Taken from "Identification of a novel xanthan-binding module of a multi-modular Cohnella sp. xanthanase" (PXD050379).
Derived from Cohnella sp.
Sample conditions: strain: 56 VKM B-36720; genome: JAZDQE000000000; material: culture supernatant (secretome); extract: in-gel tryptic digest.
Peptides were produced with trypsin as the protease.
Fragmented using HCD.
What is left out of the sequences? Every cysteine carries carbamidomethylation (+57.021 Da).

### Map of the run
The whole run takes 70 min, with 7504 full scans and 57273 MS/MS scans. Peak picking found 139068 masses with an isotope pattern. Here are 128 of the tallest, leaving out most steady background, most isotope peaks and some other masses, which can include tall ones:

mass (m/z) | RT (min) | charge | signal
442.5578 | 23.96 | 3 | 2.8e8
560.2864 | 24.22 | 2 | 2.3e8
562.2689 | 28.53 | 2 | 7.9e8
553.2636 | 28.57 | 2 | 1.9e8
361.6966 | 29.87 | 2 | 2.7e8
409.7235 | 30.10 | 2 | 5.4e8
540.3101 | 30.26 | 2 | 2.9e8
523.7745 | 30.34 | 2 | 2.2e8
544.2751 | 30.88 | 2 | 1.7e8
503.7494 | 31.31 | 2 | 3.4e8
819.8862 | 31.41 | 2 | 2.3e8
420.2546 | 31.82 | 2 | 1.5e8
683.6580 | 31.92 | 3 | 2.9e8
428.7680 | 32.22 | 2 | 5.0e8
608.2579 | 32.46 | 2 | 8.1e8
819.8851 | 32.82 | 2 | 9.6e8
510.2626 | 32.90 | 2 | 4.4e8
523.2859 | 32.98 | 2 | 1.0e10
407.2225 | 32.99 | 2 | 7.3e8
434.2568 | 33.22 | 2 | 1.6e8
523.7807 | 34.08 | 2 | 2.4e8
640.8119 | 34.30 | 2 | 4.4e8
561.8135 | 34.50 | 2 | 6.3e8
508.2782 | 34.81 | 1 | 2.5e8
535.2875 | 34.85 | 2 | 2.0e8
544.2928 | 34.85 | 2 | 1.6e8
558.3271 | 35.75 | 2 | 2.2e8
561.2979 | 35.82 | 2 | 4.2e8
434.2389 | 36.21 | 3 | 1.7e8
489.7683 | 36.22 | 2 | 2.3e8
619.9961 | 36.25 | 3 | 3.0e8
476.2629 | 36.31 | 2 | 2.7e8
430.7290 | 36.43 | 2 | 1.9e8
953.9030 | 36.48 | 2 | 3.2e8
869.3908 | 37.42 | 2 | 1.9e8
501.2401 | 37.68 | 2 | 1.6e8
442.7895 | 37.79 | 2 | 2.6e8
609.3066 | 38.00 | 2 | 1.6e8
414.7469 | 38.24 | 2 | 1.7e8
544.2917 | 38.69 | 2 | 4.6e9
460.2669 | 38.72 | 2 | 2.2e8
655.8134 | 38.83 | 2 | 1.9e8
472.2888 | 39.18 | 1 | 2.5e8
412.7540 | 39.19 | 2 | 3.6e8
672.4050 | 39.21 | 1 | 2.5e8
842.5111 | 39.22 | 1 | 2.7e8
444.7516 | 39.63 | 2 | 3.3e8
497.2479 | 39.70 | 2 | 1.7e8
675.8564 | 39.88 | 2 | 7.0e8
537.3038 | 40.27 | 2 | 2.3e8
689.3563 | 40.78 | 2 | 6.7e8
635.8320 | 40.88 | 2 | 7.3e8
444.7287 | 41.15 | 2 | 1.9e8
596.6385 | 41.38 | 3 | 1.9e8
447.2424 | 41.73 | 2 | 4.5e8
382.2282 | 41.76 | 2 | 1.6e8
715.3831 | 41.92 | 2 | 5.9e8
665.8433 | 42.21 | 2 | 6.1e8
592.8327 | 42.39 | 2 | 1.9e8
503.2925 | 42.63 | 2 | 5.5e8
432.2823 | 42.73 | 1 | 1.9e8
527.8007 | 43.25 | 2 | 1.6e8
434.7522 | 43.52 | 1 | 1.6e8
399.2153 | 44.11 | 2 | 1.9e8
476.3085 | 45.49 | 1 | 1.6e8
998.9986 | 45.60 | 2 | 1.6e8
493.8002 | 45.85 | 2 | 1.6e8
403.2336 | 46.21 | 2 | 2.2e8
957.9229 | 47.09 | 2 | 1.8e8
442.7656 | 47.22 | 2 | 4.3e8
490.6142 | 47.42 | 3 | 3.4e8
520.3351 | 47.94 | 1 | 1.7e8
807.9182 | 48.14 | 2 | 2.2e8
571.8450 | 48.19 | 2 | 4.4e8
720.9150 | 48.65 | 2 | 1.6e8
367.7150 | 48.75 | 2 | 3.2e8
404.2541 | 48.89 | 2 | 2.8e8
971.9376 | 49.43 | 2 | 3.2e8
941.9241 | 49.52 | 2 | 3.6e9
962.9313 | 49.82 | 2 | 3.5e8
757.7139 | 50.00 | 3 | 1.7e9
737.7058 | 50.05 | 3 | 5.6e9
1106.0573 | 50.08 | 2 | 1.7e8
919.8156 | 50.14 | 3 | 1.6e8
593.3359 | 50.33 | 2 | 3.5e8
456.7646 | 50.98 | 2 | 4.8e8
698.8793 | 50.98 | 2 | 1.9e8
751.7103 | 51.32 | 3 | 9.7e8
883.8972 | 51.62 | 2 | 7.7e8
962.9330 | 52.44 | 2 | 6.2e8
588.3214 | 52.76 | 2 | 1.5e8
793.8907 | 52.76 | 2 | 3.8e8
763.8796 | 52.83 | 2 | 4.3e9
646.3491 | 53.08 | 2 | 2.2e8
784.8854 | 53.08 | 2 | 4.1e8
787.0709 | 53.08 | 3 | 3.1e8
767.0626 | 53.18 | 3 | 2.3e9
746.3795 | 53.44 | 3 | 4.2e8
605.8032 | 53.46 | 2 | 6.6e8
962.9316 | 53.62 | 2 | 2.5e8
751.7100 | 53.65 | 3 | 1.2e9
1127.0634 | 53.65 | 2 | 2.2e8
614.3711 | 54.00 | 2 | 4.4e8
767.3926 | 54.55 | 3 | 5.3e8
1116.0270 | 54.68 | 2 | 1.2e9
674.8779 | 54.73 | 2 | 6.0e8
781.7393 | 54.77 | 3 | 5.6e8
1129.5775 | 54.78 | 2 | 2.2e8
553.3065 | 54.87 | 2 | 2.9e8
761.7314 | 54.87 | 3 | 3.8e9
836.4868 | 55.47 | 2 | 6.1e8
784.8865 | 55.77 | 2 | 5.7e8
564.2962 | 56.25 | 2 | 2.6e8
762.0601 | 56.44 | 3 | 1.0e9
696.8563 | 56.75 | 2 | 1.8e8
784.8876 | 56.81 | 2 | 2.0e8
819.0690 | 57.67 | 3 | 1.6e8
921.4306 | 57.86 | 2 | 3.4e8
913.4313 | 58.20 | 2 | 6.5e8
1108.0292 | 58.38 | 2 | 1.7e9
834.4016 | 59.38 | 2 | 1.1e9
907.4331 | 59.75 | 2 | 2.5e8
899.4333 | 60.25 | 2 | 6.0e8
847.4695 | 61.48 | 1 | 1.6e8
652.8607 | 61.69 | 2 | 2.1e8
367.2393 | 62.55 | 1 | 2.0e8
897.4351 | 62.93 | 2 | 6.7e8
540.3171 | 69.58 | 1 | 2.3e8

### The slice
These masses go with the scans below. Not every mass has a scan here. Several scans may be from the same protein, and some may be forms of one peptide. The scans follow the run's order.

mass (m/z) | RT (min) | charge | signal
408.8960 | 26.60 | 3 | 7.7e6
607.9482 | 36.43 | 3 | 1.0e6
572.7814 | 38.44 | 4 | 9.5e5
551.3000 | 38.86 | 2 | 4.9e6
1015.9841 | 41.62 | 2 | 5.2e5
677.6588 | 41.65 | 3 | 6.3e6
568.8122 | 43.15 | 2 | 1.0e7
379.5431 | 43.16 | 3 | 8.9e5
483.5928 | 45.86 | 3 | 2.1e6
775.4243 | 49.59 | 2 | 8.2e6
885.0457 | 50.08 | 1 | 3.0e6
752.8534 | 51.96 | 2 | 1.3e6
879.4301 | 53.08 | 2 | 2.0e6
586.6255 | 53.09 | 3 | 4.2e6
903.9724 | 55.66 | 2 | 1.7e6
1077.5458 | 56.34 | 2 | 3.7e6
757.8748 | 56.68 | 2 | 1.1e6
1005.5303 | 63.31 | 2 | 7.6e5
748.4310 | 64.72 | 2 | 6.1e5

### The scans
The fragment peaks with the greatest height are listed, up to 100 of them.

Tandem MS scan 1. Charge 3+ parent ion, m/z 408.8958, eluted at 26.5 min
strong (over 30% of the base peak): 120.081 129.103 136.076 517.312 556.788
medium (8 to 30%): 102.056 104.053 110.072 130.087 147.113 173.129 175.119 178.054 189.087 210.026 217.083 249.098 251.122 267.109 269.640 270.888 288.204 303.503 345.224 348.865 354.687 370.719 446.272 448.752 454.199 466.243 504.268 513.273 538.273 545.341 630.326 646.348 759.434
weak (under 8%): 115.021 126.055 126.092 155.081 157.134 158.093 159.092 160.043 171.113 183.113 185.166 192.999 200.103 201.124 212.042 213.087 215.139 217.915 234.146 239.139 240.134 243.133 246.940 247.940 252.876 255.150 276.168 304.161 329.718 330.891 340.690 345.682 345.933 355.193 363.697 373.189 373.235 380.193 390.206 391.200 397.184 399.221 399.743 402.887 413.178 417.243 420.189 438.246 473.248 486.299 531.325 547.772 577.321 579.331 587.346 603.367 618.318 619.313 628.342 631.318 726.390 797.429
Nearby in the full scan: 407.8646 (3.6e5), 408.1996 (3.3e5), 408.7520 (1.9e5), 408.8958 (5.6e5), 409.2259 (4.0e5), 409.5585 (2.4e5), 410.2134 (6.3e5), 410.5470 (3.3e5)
Assigned peaks:
175.12	y1 +R
288.20	y2 +L
345.22	y3 +G
446.27	y4 +T
517.31	y5 +A
646.35	y6 +E
759.43	y7 +L
448.75	y8++ +H
513.27	y9++ +E
577.32	y10++ +K
466.24	b4
579.33	b5 +L
354.69	b6++ +E
390.21	b7++ +A
158.09	y1-NH3
628.34	y6-H2O
504.27	y9-H2O++
183.11	b2-NH3
345.68	b6-H2O++
438.25	a4
402.89	precursor-H2O+++
380.19	int EHL
102.06	imm. E
110.07	imm. H
Peptide: AKEHLEATGLR
Confidence: almost certain
Protein: Trans-2-enoyl-CoA reductase [NADH] (fabV, A0ABT6TKM9, Cohnella hashimotonis)

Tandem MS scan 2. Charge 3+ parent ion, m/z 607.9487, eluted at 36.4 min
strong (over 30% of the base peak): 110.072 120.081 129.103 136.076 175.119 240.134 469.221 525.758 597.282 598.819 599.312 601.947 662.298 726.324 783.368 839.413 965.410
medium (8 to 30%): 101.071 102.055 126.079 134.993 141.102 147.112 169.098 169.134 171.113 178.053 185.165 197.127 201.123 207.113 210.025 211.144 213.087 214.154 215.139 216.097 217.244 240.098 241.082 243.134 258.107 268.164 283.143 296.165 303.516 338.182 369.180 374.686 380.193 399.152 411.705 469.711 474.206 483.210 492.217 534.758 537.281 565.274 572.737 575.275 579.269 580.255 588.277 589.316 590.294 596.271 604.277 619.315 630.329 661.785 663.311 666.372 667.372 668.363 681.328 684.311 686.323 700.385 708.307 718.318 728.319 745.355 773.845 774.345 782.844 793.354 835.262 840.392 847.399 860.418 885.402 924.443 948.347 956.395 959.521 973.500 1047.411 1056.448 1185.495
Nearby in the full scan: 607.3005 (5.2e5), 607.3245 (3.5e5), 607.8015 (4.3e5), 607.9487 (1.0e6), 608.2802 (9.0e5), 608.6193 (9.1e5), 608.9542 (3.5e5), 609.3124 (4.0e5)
Assigned peaks:
175.12	y1 +R
338.18	y2 +Y
469.22	y3 +M
597.28	y4 +Q
726.32	y5 +E
839.41	y6 +I
1056.45	y8 +GC
1185.50	y9 +E
661.79	y10++ +H
718.32	y11++ +L
782.84	y12++ +E
492.22	b8++
579.27	y4-H2O
580.26	y4-NH3
708.31	y5-H2O
773.85	y12-H2O++
774.35	y12-NH3++
240.13	b2-H2O
369.18	b3-H2O
619.32	b5-H2O
374.69	b6-H2O++
965.41	b8-H2O
483.21	b8-H2O++
604.28	b10-H2O++
102.06	a1
601.95	precursor-H2O+++
215.14	int EL-CO
240.10	int EQ-H2O
243.13	int EL
258.11	int EQ
380.19	int ELH
101.07	imm. Q
110.07	imm. H
136.08	imm. Y
Peptide: EKELHEGCIEQMYR
Confidence: almost certain
Protein: Trans-2-enoyl-CoA reductase [NADH] (fabV, A0ABT6TKM9, Cohnella hashimotonis)

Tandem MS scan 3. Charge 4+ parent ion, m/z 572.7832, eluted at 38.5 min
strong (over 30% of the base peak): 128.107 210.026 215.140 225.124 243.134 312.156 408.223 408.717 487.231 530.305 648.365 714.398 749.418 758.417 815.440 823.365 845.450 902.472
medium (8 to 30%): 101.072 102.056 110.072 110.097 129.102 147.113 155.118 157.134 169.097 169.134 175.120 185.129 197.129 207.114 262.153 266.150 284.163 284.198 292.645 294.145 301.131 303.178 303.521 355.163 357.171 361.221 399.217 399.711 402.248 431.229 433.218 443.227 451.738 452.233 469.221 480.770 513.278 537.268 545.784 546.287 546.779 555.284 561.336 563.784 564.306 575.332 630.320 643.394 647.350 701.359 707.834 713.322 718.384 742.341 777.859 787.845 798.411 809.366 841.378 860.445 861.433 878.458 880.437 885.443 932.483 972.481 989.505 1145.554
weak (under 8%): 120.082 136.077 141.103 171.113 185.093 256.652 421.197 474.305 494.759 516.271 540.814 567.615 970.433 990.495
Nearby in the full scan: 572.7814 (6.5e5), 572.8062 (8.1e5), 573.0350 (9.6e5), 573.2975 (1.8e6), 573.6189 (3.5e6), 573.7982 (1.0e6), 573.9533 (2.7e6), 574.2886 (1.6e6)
Assigned peaks:
175.12	y1 +R
303.18	y2 +Q
402.25	y3 +V
530.31	y4 +Q
643.39	y5 +I
575.33	b5
1145.55	b10
707.83	b13++ +PDG
787.85	b14++ +C
823.37	b15++ +A
513.28	y4-NH3
990.50	b9-H2O
101.07	imm. Q
110.07	imm. H
120.08	imm. F
Peptide: TRGFICTTAHPDGCAIQVQR
Confidence: highly likely
Protein: Trans-2-enoyl-CoA reductase [NADH] (fabV, A0ABT6TKM9, Cohnella hashimotonis)

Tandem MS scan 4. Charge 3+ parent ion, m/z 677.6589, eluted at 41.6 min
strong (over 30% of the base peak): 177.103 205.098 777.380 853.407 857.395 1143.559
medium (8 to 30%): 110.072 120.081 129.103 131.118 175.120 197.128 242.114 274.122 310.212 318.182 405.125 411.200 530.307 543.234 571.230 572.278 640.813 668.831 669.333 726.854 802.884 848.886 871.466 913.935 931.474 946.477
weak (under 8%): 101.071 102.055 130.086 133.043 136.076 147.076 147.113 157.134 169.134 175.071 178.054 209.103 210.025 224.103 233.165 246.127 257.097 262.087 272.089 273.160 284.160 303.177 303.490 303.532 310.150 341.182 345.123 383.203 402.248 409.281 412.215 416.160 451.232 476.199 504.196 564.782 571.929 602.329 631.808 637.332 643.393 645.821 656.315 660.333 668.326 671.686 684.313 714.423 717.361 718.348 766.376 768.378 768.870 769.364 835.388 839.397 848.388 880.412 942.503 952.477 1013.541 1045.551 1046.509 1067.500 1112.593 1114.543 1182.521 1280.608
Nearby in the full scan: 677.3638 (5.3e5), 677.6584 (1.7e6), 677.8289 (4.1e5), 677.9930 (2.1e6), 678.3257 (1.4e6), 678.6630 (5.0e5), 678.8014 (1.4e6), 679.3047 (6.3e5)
Compared with scan 3, the neutral mass is about 257.15 Da lighter. The peaks in common include scan 3's y1, y2, y3, y4 and y5. Shifted by that mass: that scan's b5 to 318.18 (b3 here).
Assigned peaks:
175.12	y1 +R
303.18	y2 +Q
402.25	y3 +V
530.31	y4 +Q
643.39	y5 +I
714.42	y6 +A
931.47	y8 +GC
1046.51	y9 +D
1143.56	y10 +P
572.28	y10++
1280.61	y11 +H
640.81	y11++
726.85	y13++ +TA
777.38	y14++ +T
857.40	y15++ +C
571.93	y15+++
913.94	y16++ +I
205.10	b2 +GF
318.18	b3 +I
631.81	y11-H2O++
718.35	y13-NH3++
768.38	y14-H2O++
768.87	y14-NH3++
848.39	y15-H2O++
848.89	y15-NH3++
177.10	a2
209.10	int AH
246.13	int IC-CO
262.09	int CT
274.12	int IC
310.15	int TAH
411.20	int TTAH
101.07	imm. Q
110.07	imm. H
120.08	imm. F
133.04	imm. C(cam)
Peptide: GFICTTAHPDGCAIQVQR
Confidence: almost certain
Protein: Trans-2-enoyl-CoA reductase [NADH] (fabV, A0ABT6TKM9, Cohnella hashimotonis)

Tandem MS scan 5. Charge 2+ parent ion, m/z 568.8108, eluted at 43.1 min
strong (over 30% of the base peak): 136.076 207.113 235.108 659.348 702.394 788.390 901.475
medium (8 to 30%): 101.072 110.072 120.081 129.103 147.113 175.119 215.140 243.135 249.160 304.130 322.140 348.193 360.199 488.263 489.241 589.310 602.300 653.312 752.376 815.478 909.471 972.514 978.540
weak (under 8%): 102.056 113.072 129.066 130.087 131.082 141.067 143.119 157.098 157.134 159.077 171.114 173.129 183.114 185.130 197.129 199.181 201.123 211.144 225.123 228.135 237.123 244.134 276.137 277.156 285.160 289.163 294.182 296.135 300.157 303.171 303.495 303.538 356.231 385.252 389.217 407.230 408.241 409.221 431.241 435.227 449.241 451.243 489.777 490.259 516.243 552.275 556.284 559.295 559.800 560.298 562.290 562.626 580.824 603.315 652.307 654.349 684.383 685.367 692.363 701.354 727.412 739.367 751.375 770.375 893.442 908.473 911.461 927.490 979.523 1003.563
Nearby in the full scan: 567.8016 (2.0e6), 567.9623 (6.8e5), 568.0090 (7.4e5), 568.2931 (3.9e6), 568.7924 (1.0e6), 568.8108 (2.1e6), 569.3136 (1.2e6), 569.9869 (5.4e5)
Assigned peaks:
147.11	y1 +K
294.18	y2 +F
431.24	y3 +H
488.26	y4 +G
589.31	y5 +T
702.39	y6 +L
815.48	y7 +L
408.24	y7++
978.54	y8 +Y
489.78	y8++
159.08	b2 +GT
322.14	b3 +Y
435.23	b4 +L
129.10	y1-H2O
130.09	y1-NH3
277.16	y2-NH3
684.38	y6-H2O
685.37	y6-NH3
141.07	b2-H2O
304.13	b3-H2O
131.08	a2
407.23	a4
559.80	precursor-H2O++
560.30	precursor-NH3++
296.14	int TGH
409.22	int LTGH
110.07	imm. H
120.08	imm. F
136.08	imm. Y
Peptide: GTYLLTGHFK
Confidence: almost certain
Protein: ATP-dependent zinc metalloprotease FtsH (ftsH, A0ABT6TR96, Cohnella hashimotonis)

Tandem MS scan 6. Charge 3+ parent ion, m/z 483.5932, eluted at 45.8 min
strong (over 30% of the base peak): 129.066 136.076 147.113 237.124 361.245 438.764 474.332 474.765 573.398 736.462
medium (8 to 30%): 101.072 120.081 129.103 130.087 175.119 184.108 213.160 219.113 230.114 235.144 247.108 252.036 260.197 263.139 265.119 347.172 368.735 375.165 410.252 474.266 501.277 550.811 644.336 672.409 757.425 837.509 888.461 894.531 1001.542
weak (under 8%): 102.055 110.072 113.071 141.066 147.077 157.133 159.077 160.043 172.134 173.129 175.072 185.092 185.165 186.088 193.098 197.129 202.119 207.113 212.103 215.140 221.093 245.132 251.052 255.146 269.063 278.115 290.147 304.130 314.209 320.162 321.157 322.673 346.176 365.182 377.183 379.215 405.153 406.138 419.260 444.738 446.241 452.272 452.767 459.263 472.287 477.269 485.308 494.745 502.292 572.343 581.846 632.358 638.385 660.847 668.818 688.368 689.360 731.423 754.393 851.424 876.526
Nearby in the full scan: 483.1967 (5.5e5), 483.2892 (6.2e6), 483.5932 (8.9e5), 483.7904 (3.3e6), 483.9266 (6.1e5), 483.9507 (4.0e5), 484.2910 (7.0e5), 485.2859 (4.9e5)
Assigned peaks:
175.12	y1 +R
290.15	y2 +D
644.34	y5 +PKE
322.67	y5++
757.43	y6 +L
379.22	y6++
888.46	y7 +M
444.74	y7++
1001.54	y8 +I
501.28	y8++
550.81	y9++ +V
660.85	y11++ +GY
689.36	y12++ +G
129.07	b2 +AG
186.09	b3 +G
101.07	a2
102.06	imm. E
136.08	imm. Y
Peptide: AGGYVIMLPKEDR
Confidence: almost certain
Protein: ATP-dependent zinc metalloprotease FtsH (ftsH, A0ABT6TR96, Cohnella hashimotonis)

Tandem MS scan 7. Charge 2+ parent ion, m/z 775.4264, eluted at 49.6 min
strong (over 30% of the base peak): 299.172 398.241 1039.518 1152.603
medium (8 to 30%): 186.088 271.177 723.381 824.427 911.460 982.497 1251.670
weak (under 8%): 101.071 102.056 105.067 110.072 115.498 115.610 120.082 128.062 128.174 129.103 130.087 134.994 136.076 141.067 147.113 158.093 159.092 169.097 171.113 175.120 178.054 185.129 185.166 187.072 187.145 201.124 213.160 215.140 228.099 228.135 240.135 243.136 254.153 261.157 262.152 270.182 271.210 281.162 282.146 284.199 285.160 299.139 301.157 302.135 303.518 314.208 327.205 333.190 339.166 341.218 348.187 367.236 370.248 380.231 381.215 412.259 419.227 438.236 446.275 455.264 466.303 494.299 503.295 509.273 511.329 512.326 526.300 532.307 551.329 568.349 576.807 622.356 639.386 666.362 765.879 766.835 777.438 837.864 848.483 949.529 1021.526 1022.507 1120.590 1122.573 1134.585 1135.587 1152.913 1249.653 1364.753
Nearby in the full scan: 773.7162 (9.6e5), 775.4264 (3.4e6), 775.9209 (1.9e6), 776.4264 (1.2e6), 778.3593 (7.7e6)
Assigned peaks:
175.12	y1 +R
262.15	y2 +S
333.19	y3 +A
446.28	y4 +L
503.30	y5 +G
666.36	y6 +Y
723.38	y7 +G
824.43	y8 +T
911.46	y9 +S
982.50	y10 +A
1039.52	y11 +G
1152.60	y12 +I
576.81	y12++
1251.67	y13 +V
1364.75	y14 +L
186.09	b2 +NA
299.17	b3 +L
398.24	b4 +V
511.33	b5 +I
568.35	b6 +G
639.39	b7 +A
1134.59	y12-H2O
1135.59	y12-NH3
281.16	b3-H2O
282.15	b3-NH3
380.23	b4-H2O
381.22	b4-NH3
494.30	b5-NH3
622.36	b7-NH3
158.09	a2
271.18	a3
370.25	a4
171.11	int IG
185.13	int AL
185.17	int LV-CO
213.16	int LV
270.18	int VIG
284.20	int ALV
341.22	int VIGA
136.08	imm. Y
Peptide: NALVIGASTGYGLASR
Confidence: almost certain
Protein: Trans-2-enoyl-CoA reductase [NADH] (fabV, A0ABT6TKM9, Cohnella hashimotonis)

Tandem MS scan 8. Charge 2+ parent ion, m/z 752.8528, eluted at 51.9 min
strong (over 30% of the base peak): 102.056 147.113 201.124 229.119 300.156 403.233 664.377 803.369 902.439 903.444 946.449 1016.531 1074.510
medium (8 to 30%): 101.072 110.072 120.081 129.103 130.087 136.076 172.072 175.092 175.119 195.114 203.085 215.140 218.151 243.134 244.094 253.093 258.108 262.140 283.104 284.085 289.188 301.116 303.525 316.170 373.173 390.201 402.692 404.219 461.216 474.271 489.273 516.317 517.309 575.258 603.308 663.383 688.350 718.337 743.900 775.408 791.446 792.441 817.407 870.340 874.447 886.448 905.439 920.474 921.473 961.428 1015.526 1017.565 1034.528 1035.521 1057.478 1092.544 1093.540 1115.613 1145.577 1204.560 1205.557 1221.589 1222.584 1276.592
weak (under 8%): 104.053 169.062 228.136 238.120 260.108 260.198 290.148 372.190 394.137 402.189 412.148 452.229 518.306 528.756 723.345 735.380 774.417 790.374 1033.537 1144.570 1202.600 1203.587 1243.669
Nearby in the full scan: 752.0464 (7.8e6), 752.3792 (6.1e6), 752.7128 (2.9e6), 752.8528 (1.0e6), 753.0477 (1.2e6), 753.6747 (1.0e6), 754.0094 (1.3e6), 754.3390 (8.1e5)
Assigned peaks:
175.12	y1 +R
290.15	y2 +D
403.23	y3 +I
474.27	y4 +A
603.31	y5 +E
718.34	y6 +D
817.41	y7 +V
946.45	y8 +E
1074.51	y9 +Q
1205.56	y10 +M
1276.59	y11 +A
229.12	b2 +DI
300.16	b3 +A
1057.48	y9-NH3
528.76	y9-H2O++
201.12	a2
316.17	int IAM
101.07	imm. Q
102.06	imm. E
104.05	imm. M
Peptide: DIAMQEVDEAIDR
Confidence: almost certain
Protein: ATP-dependent zinc metalloprotease FtsH (ftsH, A0ABT6TR96, Cohnella hashimotonis)
Another precursor seems to contribute: EREVFELLVQDK/2 at m/z 752.91, with y1 147.11, y2 262.14, y3 390.20, b6 790.37, b9 1115.61, b10 1243.67

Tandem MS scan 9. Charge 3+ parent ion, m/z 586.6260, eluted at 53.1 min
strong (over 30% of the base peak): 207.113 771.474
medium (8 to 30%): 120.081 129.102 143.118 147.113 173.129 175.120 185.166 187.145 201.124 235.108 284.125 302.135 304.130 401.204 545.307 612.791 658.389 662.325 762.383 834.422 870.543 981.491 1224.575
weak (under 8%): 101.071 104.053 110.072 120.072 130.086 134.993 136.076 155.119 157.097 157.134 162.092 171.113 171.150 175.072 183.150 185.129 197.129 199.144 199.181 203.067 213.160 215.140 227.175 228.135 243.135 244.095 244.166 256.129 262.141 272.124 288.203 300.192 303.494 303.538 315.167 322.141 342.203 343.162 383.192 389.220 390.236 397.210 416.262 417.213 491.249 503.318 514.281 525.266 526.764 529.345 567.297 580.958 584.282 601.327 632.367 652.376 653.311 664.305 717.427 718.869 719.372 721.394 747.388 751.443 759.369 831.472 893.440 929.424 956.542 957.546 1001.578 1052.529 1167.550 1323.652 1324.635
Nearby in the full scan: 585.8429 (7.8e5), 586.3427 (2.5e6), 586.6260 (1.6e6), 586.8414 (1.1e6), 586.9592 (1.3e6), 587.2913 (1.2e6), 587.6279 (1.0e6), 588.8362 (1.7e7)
Assigned peaks:
147.11	y1 +K
262.14	y2 +D
390.24	y3 +K
503.32	y4 +I
632.37	y5 +E
747.39	y6 +D
834.42	y7 +S
981.49	y8 +F
491.25	y8++
1052.53	y9 +A
526.76	y9++
1167.55	y10 +D
584.28	y10++
1224.58	y11 +G
612.79	y11++
1323.65	y12 +V
662.33	y12++
718.87	y13++ +I
762.38	y14++ +S
235.11	b2 +SF
322.14	b3 +S
129.10	y1-H2O
130.09	y1-NH3
304.13	b3-H2O
417.21	b4-H2O
759.37	b8-H2O
207.11	a2
157.10	int VG
173.13	int SI-CO
175.07	int SD-CO
185.17	int IV-CO
201.12	int SI
203.07	int SD
213.16	int IV
215.14	int EI-CO
243.14	int EI
244.10	int GDA
272.12	int VGD
300.19	int SIV
343.16	int VGDA
120.08	imm. F
719.37	y13++ 13C
Peptide: SFSIVGDAFSDEIKDK
Confidence: almost certain
Protein: Trans-2-enoyl-CoA reductase [NADH] (fabV, A0ABT6TKM9, Cohnella hashimotonis)

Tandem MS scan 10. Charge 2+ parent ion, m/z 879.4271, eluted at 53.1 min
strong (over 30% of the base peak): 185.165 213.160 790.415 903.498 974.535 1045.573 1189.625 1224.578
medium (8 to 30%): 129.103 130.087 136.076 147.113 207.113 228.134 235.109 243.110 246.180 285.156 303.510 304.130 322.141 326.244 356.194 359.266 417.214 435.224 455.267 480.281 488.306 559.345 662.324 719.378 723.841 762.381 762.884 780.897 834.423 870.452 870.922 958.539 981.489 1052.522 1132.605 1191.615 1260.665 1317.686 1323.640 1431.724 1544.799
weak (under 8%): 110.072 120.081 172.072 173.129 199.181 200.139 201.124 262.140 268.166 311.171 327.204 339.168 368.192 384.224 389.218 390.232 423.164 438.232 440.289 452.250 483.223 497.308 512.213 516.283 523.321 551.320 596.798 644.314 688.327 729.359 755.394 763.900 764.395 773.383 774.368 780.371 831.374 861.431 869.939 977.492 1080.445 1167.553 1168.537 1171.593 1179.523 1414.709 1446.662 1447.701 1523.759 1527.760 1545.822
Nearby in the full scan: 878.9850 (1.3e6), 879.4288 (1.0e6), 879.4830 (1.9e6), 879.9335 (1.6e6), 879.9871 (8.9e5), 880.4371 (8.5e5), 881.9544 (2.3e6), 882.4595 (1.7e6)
Same neutral mass as scan 9, at another charge and at about the same time. Recurring here: that scan's y7, y8, y9, y10, y11, y12, y12++ and y14++.
Assigned peaks:
147.11	y1 +K
262.14	y2 +D
390.23	y3 +K
834.42	y7
981.49	y8 +F
1052.52	y9 +A
1167.55	y10 +D
1224.58	y11 +G
1323.64	y12 +V
662.32	y12++
1523.76	y14 +SI
762.38	y14++
235.11	b2 +SF
322.14	b3 +S
435.22	b4 +I
129.10	y1-H2O
130.09	y1-NH3
304.13	b3-H2O
417.21	b4-H2O
516.28	b5-H2O
688.33	b7-H2O
207.11	a2
870.92	precursor-NH3++
120.08	imm. F
762.88	y14++ 13C
Peptide: SFSIVGDAFSDEIKDK
Confidence: highly likely
Protein: Trans-2-enoyl-CoA reductase [NADH] (fabV, A0ABT6TKM9, Cohnella hashimotonis)

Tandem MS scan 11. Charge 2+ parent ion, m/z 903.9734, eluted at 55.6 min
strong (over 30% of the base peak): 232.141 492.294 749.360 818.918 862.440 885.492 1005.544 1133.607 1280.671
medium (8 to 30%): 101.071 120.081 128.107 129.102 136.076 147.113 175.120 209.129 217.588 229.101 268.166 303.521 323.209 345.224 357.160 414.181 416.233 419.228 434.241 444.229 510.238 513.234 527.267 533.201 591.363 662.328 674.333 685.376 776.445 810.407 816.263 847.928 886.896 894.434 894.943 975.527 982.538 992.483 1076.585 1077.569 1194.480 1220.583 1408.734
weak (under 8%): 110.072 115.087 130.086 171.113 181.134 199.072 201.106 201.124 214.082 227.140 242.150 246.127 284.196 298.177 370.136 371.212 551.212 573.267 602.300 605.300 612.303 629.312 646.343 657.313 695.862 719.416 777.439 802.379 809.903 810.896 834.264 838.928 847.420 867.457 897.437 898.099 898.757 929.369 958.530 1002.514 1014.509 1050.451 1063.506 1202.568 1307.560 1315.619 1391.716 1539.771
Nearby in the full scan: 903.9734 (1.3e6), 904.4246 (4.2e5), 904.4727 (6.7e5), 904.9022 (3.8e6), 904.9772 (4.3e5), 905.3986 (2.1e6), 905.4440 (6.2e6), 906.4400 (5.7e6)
Assigned peaks:
175.12	y1 +R
232.14	y2 +G
345.22	y3 +L
492.29	y4 +F
591.36	y5 +V
719.42	y6 +Q
776.45	y7 +G
1005.54	y9 +TQ
1076.59	y10 +A
1133.61	y11 +G
1280.67	y12 +F
1408.73	y13 +Q
1539.77	y14 +M
818.92	y15++ +P
847.42	y16++ +G
171.11	b2 +LG
268.17	b3 +P
527.27	b5 +MQ
674.33	b6 +F
1391.72	y13-NH3
695.86	y13-H2O++
809.90	y15-H2O++
810.41	y15-NH3++
838.93	y16-NH3++
510.24	b5-NH3
657.31	b6-NH3
646.34	a6
201.11	int PM-CO
229.10	int PM
357.16	int PMQ
414.18	int GPMQ
101.07	imm. Q
120.08	imm. F
847.93	y16++ 13C
Peptide: LGPMQFGATQGQVFLGR
Confidence: almost certain
Protein: ATP-dependent zinc metalloprotease FtsH (ftsH, A0ABT6TR96, Cohnella hashimotonis)

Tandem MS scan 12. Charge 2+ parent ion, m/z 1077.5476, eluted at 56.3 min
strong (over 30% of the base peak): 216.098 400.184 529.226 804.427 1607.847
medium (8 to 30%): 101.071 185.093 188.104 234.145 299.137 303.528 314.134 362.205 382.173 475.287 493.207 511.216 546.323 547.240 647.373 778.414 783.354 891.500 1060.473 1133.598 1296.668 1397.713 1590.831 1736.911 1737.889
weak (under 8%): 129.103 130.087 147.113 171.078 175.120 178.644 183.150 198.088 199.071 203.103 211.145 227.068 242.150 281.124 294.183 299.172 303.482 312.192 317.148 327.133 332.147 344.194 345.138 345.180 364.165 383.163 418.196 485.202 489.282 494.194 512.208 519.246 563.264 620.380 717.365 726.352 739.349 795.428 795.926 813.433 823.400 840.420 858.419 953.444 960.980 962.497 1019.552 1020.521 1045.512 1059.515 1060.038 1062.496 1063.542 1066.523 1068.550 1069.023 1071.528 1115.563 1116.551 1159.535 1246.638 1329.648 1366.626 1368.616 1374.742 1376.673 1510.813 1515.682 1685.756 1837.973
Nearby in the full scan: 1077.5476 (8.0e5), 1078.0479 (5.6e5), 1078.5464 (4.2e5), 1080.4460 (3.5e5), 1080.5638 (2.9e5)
Assigned peaks:
147.11	y1 +K
234.15	y2 +S
362.21	y3 +Q
475.29	y4 +I
546.32	y5 +A
647.37	y6 +T
778.41	y7 +M
891.50	y8 +L
1019.55	y9 +Q
1133.60	y10 +N
1296.67	y11 +Y
1397.71	y12 +T
1510.81	y13 +L
1607.85	y14 +P
804.43	y14++
1736.91	y15 +E
1020.52	y18++ +TTT
216.10	b2 +NT
317.15	b3 +T
418.20	b4 +T
547.24	b5 +E
858.42	b8 +PLT
1376.67	b12
129.10	y1-H2O
130.09	y1-NH3
344.19	y3-H2O
345.18	y3-NH3
1590.83	y14-NH3
795.43	y14-H2O++
795.93	y14-NH3++
960.98	y17-H2O++
198.09	b2-H2O
199.07	b2-NH3
299.14	b3-H2O
400.18	b4-H2O
529.23	b5-H2O
840.42	b8-H2O
188.10	a2
519.25	a5
1068.55	precursor-H2O++
1069.02	precursor-NH3++
183.15	int PL-CO
185.09	int TT-H2O
203.10	int TT
211.15	int PL
242.15	int QL
294.18	int PLT-H2O
312.19	int PLT
314.13	int TTE-H2O
332.15	int TTE
101.07	imm. Q
Peptide: NTTTEPLTYNQLMTAIQSK
Confidence: almost certain
Protein: ATP-dependent zinc metalloprotease FtsH (ftsH, A0ABT6TR96, Cohnella hashimotonis)

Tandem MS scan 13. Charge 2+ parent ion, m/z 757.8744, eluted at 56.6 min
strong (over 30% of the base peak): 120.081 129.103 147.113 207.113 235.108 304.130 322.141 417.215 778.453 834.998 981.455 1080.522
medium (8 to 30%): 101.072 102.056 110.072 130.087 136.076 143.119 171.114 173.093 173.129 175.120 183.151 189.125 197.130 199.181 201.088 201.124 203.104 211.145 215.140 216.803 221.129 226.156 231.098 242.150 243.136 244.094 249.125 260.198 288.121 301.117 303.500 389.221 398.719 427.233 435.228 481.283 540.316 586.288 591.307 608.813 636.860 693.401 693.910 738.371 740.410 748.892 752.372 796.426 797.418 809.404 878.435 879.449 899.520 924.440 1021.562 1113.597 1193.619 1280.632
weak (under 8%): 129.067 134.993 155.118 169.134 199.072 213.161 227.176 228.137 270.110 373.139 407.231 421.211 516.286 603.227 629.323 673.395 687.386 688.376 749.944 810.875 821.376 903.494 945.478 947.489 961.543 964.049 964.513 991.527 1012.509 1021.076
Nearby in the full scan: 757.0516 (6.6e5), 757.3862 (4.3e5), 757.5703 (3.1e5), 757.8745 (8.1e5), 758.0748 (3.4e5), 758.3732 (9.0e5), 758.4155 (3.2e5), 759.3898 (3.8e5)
Compared with scan 10, this peptide measures about 243.11 Da lighter. Shared peaks include scan 10's b2, b3, b4 and y1. Moved by the same mass: scan 10's y8 to 738.37 (y6 here), y9 to 809.40 (y7 here), y11 to 981.46 (y9 here), y12 to 1080.52 (y10 here), y14 to 1280.63 (y12 here).
Assigned peaks:
147.11	y1 +K
260.20	y2 +I
738.37	y6
809.40	y7 +A
981.46	y9 +GD
1080.52	y10 +V
1193.62	y11 +I
1280.63	y12 +S
235.11	b2 +SF
322.14	b3 +S
435.23	b4 +I
591.31	b6 +VG
924.44	b9 +DAF
129.10	y1-H2O
130.09	y1-NH3
304.13	b3-H2O
417.22	b4-H2O
516.29	b5-H2O
207.11	a2
407.23	a4
244.09	int GDA
102.06	imm. E
120.08	imm. F
Peptide: SFSIVGDAFSDEIK
Confidence: almost certain
Protein: Trans-2-enoyl-CoA reductase [NADH] (fabV, A0ABT6TKM9, Cohnella hashimotonis)

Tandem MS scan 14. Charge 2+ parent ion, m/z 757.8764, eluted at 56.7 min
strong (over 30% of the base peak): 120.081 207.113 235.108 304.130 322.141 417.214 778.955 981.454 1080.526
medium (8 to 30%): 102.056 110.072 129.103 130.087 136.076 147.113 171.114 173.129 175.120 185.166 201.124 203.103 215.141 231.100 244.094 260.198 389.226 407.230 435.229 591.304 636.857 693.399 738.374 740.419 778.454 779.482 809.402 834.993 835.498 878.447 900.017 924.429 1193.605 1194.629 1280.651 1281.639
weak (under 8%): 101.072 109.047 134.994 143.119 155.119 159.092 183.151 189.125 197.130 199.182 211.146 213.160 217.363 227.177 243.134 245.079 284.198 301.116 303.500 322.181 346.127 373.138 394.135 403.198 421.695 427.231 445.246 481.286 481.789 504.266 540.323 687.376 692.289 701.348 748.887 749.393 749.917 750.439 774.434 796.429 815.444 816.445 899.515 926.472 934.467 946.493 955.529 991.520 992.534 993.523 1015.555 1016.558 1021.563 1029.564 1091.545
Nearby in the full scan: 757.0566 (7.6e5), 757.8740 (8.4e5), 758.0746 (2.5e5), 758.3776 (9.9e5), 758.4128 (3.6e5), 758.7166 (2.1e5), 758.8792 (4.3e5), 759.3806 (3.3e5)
Same precursor as scan 13 and at about the same time. Shared peaks include scan 13's y1, y2, y6, y7, y9, y10, y11 and y12.
Assigned peaks:
147.11	y1 +K
260.20	y2 +I
504.27	y4 +DE
738.37	y6 +FS
809.40	y7 +A
981.45	y9 +GD
1080.53	y10 +V
1193.61	y11 +I
1280.65	y12 +S
235.11	b2 +SF
322.14	b3 +S
435.23	b4 +I
591.30	b6 +VG
129.10	y1-H2O
130.09	y1-NH3
304.13	b3-H2O
417.21	b4-H2O
207.11	a2
407.23	a4
173.13	int SI-CO
185.17	int IV-CO
201.12	int SI
213.16	int IV
215.14	int EI-CO
243.13	int EI
244.09	int GDA
245.08	int DE
102.06	imm. E
120.08	imm. F
Peptide: SFSIVGDAFSDEIK
Confidence: almost certain
Protein: Trans-2-enoyl-CoA reductase [NADH] (fabV, A0ABT6TKM9, Cohnella hashimotonis)

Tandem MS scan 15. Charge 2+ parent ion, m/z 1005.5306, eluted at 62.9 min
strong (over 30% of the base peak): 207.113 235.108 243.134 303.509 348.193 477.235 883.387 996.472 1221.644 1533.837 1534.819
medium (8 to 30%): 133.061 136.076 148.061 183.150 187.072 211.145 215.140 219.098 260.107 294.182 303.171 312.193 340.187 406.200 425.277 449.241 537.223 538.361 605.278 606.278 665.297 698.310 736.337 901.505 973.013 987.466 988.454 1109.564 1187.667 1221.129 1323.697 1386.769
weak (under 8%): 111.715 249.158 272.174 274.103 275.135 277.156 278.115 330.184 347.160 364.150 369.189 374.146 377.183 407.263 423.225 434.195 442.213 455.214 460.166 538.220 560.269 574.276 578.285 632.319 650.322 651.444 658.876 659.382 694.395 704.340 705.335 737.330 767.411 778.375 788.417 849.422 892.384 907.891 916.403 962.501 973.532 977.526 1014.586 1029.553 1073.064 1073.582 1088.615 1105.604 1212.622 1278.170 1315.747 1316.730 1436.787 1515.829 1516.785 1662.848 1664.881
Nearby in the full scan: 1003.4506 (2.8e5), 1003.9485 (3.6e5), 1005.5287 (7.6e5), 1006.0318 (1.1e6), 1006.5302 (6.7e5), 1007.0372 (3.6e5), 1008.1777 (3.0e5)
Assigned peaks:
148.06	y1 +E
219.10	y2 +A
347.16	y4 +GA
698.31	y7 +HDV
883.39	y9 +GQ
996.47	y10 +I
1109.56	y11 +I
1323.70	y13 +TL
1436.79	y14 +I
1533.84	y15 +P
767.41	y15++
1662.85	y16 +E
235.11	b2 +AY
348.19	b3 +L
477.24	b4 +E
574.28	b5 +P
788.42	b7 +IT
901.51	b8 +L
1014.59	b9 +I
1515.83	y15-H2O
1516.79	y15-NH3
330.18	b3-H2O
207.11	a2
449.24	a4
183.15	int PI-CO
211.15	int PI
215.14	int IT
243.13	int LE
249.16	int YL-CO
277.16	int YL
294.18	int PIT-H2O
312.19	int PIT
340.19	int LEP
406.20	int YLE
425.28	int PITL
538.36	int PITLI
651.44	int PITLII
136.08	imm. Y
Peptide: AYLEPITLIIGQHDVGAAE
Confidence: almost certain
Protein: ATPase (KB449_31580, A0ABT6TUQ5, Cohnella hashimotonis)

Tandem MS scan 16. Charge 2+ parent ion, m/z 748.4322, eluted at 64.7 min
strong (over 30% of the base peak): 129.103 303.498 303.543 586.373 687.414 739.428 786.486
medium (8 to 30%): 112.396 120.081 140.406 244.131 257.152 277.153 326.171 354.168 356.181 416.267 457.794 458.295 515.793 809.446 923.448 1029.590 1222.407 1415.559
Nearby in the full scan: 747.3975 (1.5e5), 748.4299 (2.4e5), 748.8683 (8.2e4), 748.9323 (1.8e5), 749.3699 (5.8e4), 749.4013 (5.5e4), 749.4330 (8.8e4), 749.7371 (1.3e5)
Assigned peaks:
416.27	y4
586.37	y6 +GL
687.41	y7 +T
786.49	y8 +V
457.79	y9++ +K
1029.59	y10 +D
354.17	b3 +(-17.03)-QEL
809.45	b7
326.17	a3
739.43	precursor-H2O++
244.13	int DK
458.30	y9++ 13C
Peptide: (-17.03)-QELLDKVTGLLAGR
Confidence: almost certain
Protein: ATP-dependent zinc metalloprotease FtsH (ftsH, A0ABT6TR96, Cohnella hashimotonis)

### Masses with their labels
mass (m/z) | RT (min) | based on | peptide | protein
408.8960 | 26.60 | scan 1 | AKEHLEATGLR | fabV
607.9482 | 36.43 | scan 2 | EKELHEGCIEQMYR | fabV
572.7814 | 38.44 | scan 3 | TRGFICTTAHPDGCAIQVQR | fabV
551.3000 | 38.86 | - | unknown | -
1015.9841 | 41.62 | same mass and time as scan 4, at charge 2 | GFICTTAHPDGCAIQVQR | fabV
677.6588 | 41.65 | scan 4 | GFICTTAHPDGCAIQVQR | fabV
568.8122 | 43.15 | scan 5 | GTYLLTGHFK | ftsH
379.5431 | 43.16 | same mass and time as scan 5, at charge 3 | GTYLLTGHFK | ftsH
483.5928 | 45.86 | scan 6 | AGGYVIMLPKEDR | ftsH
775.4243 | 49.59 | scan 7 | NALVIGASTGYGLASR | fabV
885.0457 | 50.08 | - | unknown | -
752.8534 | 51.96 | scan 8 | DIAMQEVDEAIDR | ftsH
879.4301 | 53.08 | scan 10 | SFSIVGDAFSDEIKDK | fabV
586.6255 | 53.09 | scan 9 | SFSIVGDAFSDEIKDK | fabV
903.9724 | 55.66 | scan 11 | LGPMQFGATQGQVFLGR | ftsH
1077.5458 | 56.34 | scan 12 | NTTTEPLTYNQLMTAIQSK | ftsH
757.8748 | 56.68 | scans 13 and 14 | SFSIVGDAFSDEIK | fabV
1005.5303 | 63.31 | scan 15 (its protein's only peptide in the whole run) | AYLEPITLIIGQHDVGAAE | ATPase (A0ABT6TUQ5) (rests on one peptide)
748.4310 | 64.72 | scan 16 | (-17.03)-QELLDKVTGLLAGR | ftsH

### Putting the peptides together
- Scans 1, 2, 3, 4, 7, 9, 10, 13 and 14: 7 peptides of Trans-2-enoyl-CoA reductase [NADH] (fabV, A0ABT6TKM9, Cohnella hashimotonis). These scans cover residues 7-26, 42-57, 104-119, 242-252 and 296-309 of its 396 residues.
- Scans 5, 6, 8, 11, 12 and 16: 6 peptides of ATP-dependent zinc metalloprotease FtsH (ftsH, A0ABT6TR96, Cohnella hashimotonis). These scans cover residues 29-47, 59-68, 395-407, 458-470, 476-489 and 527-543 of its 672 residues.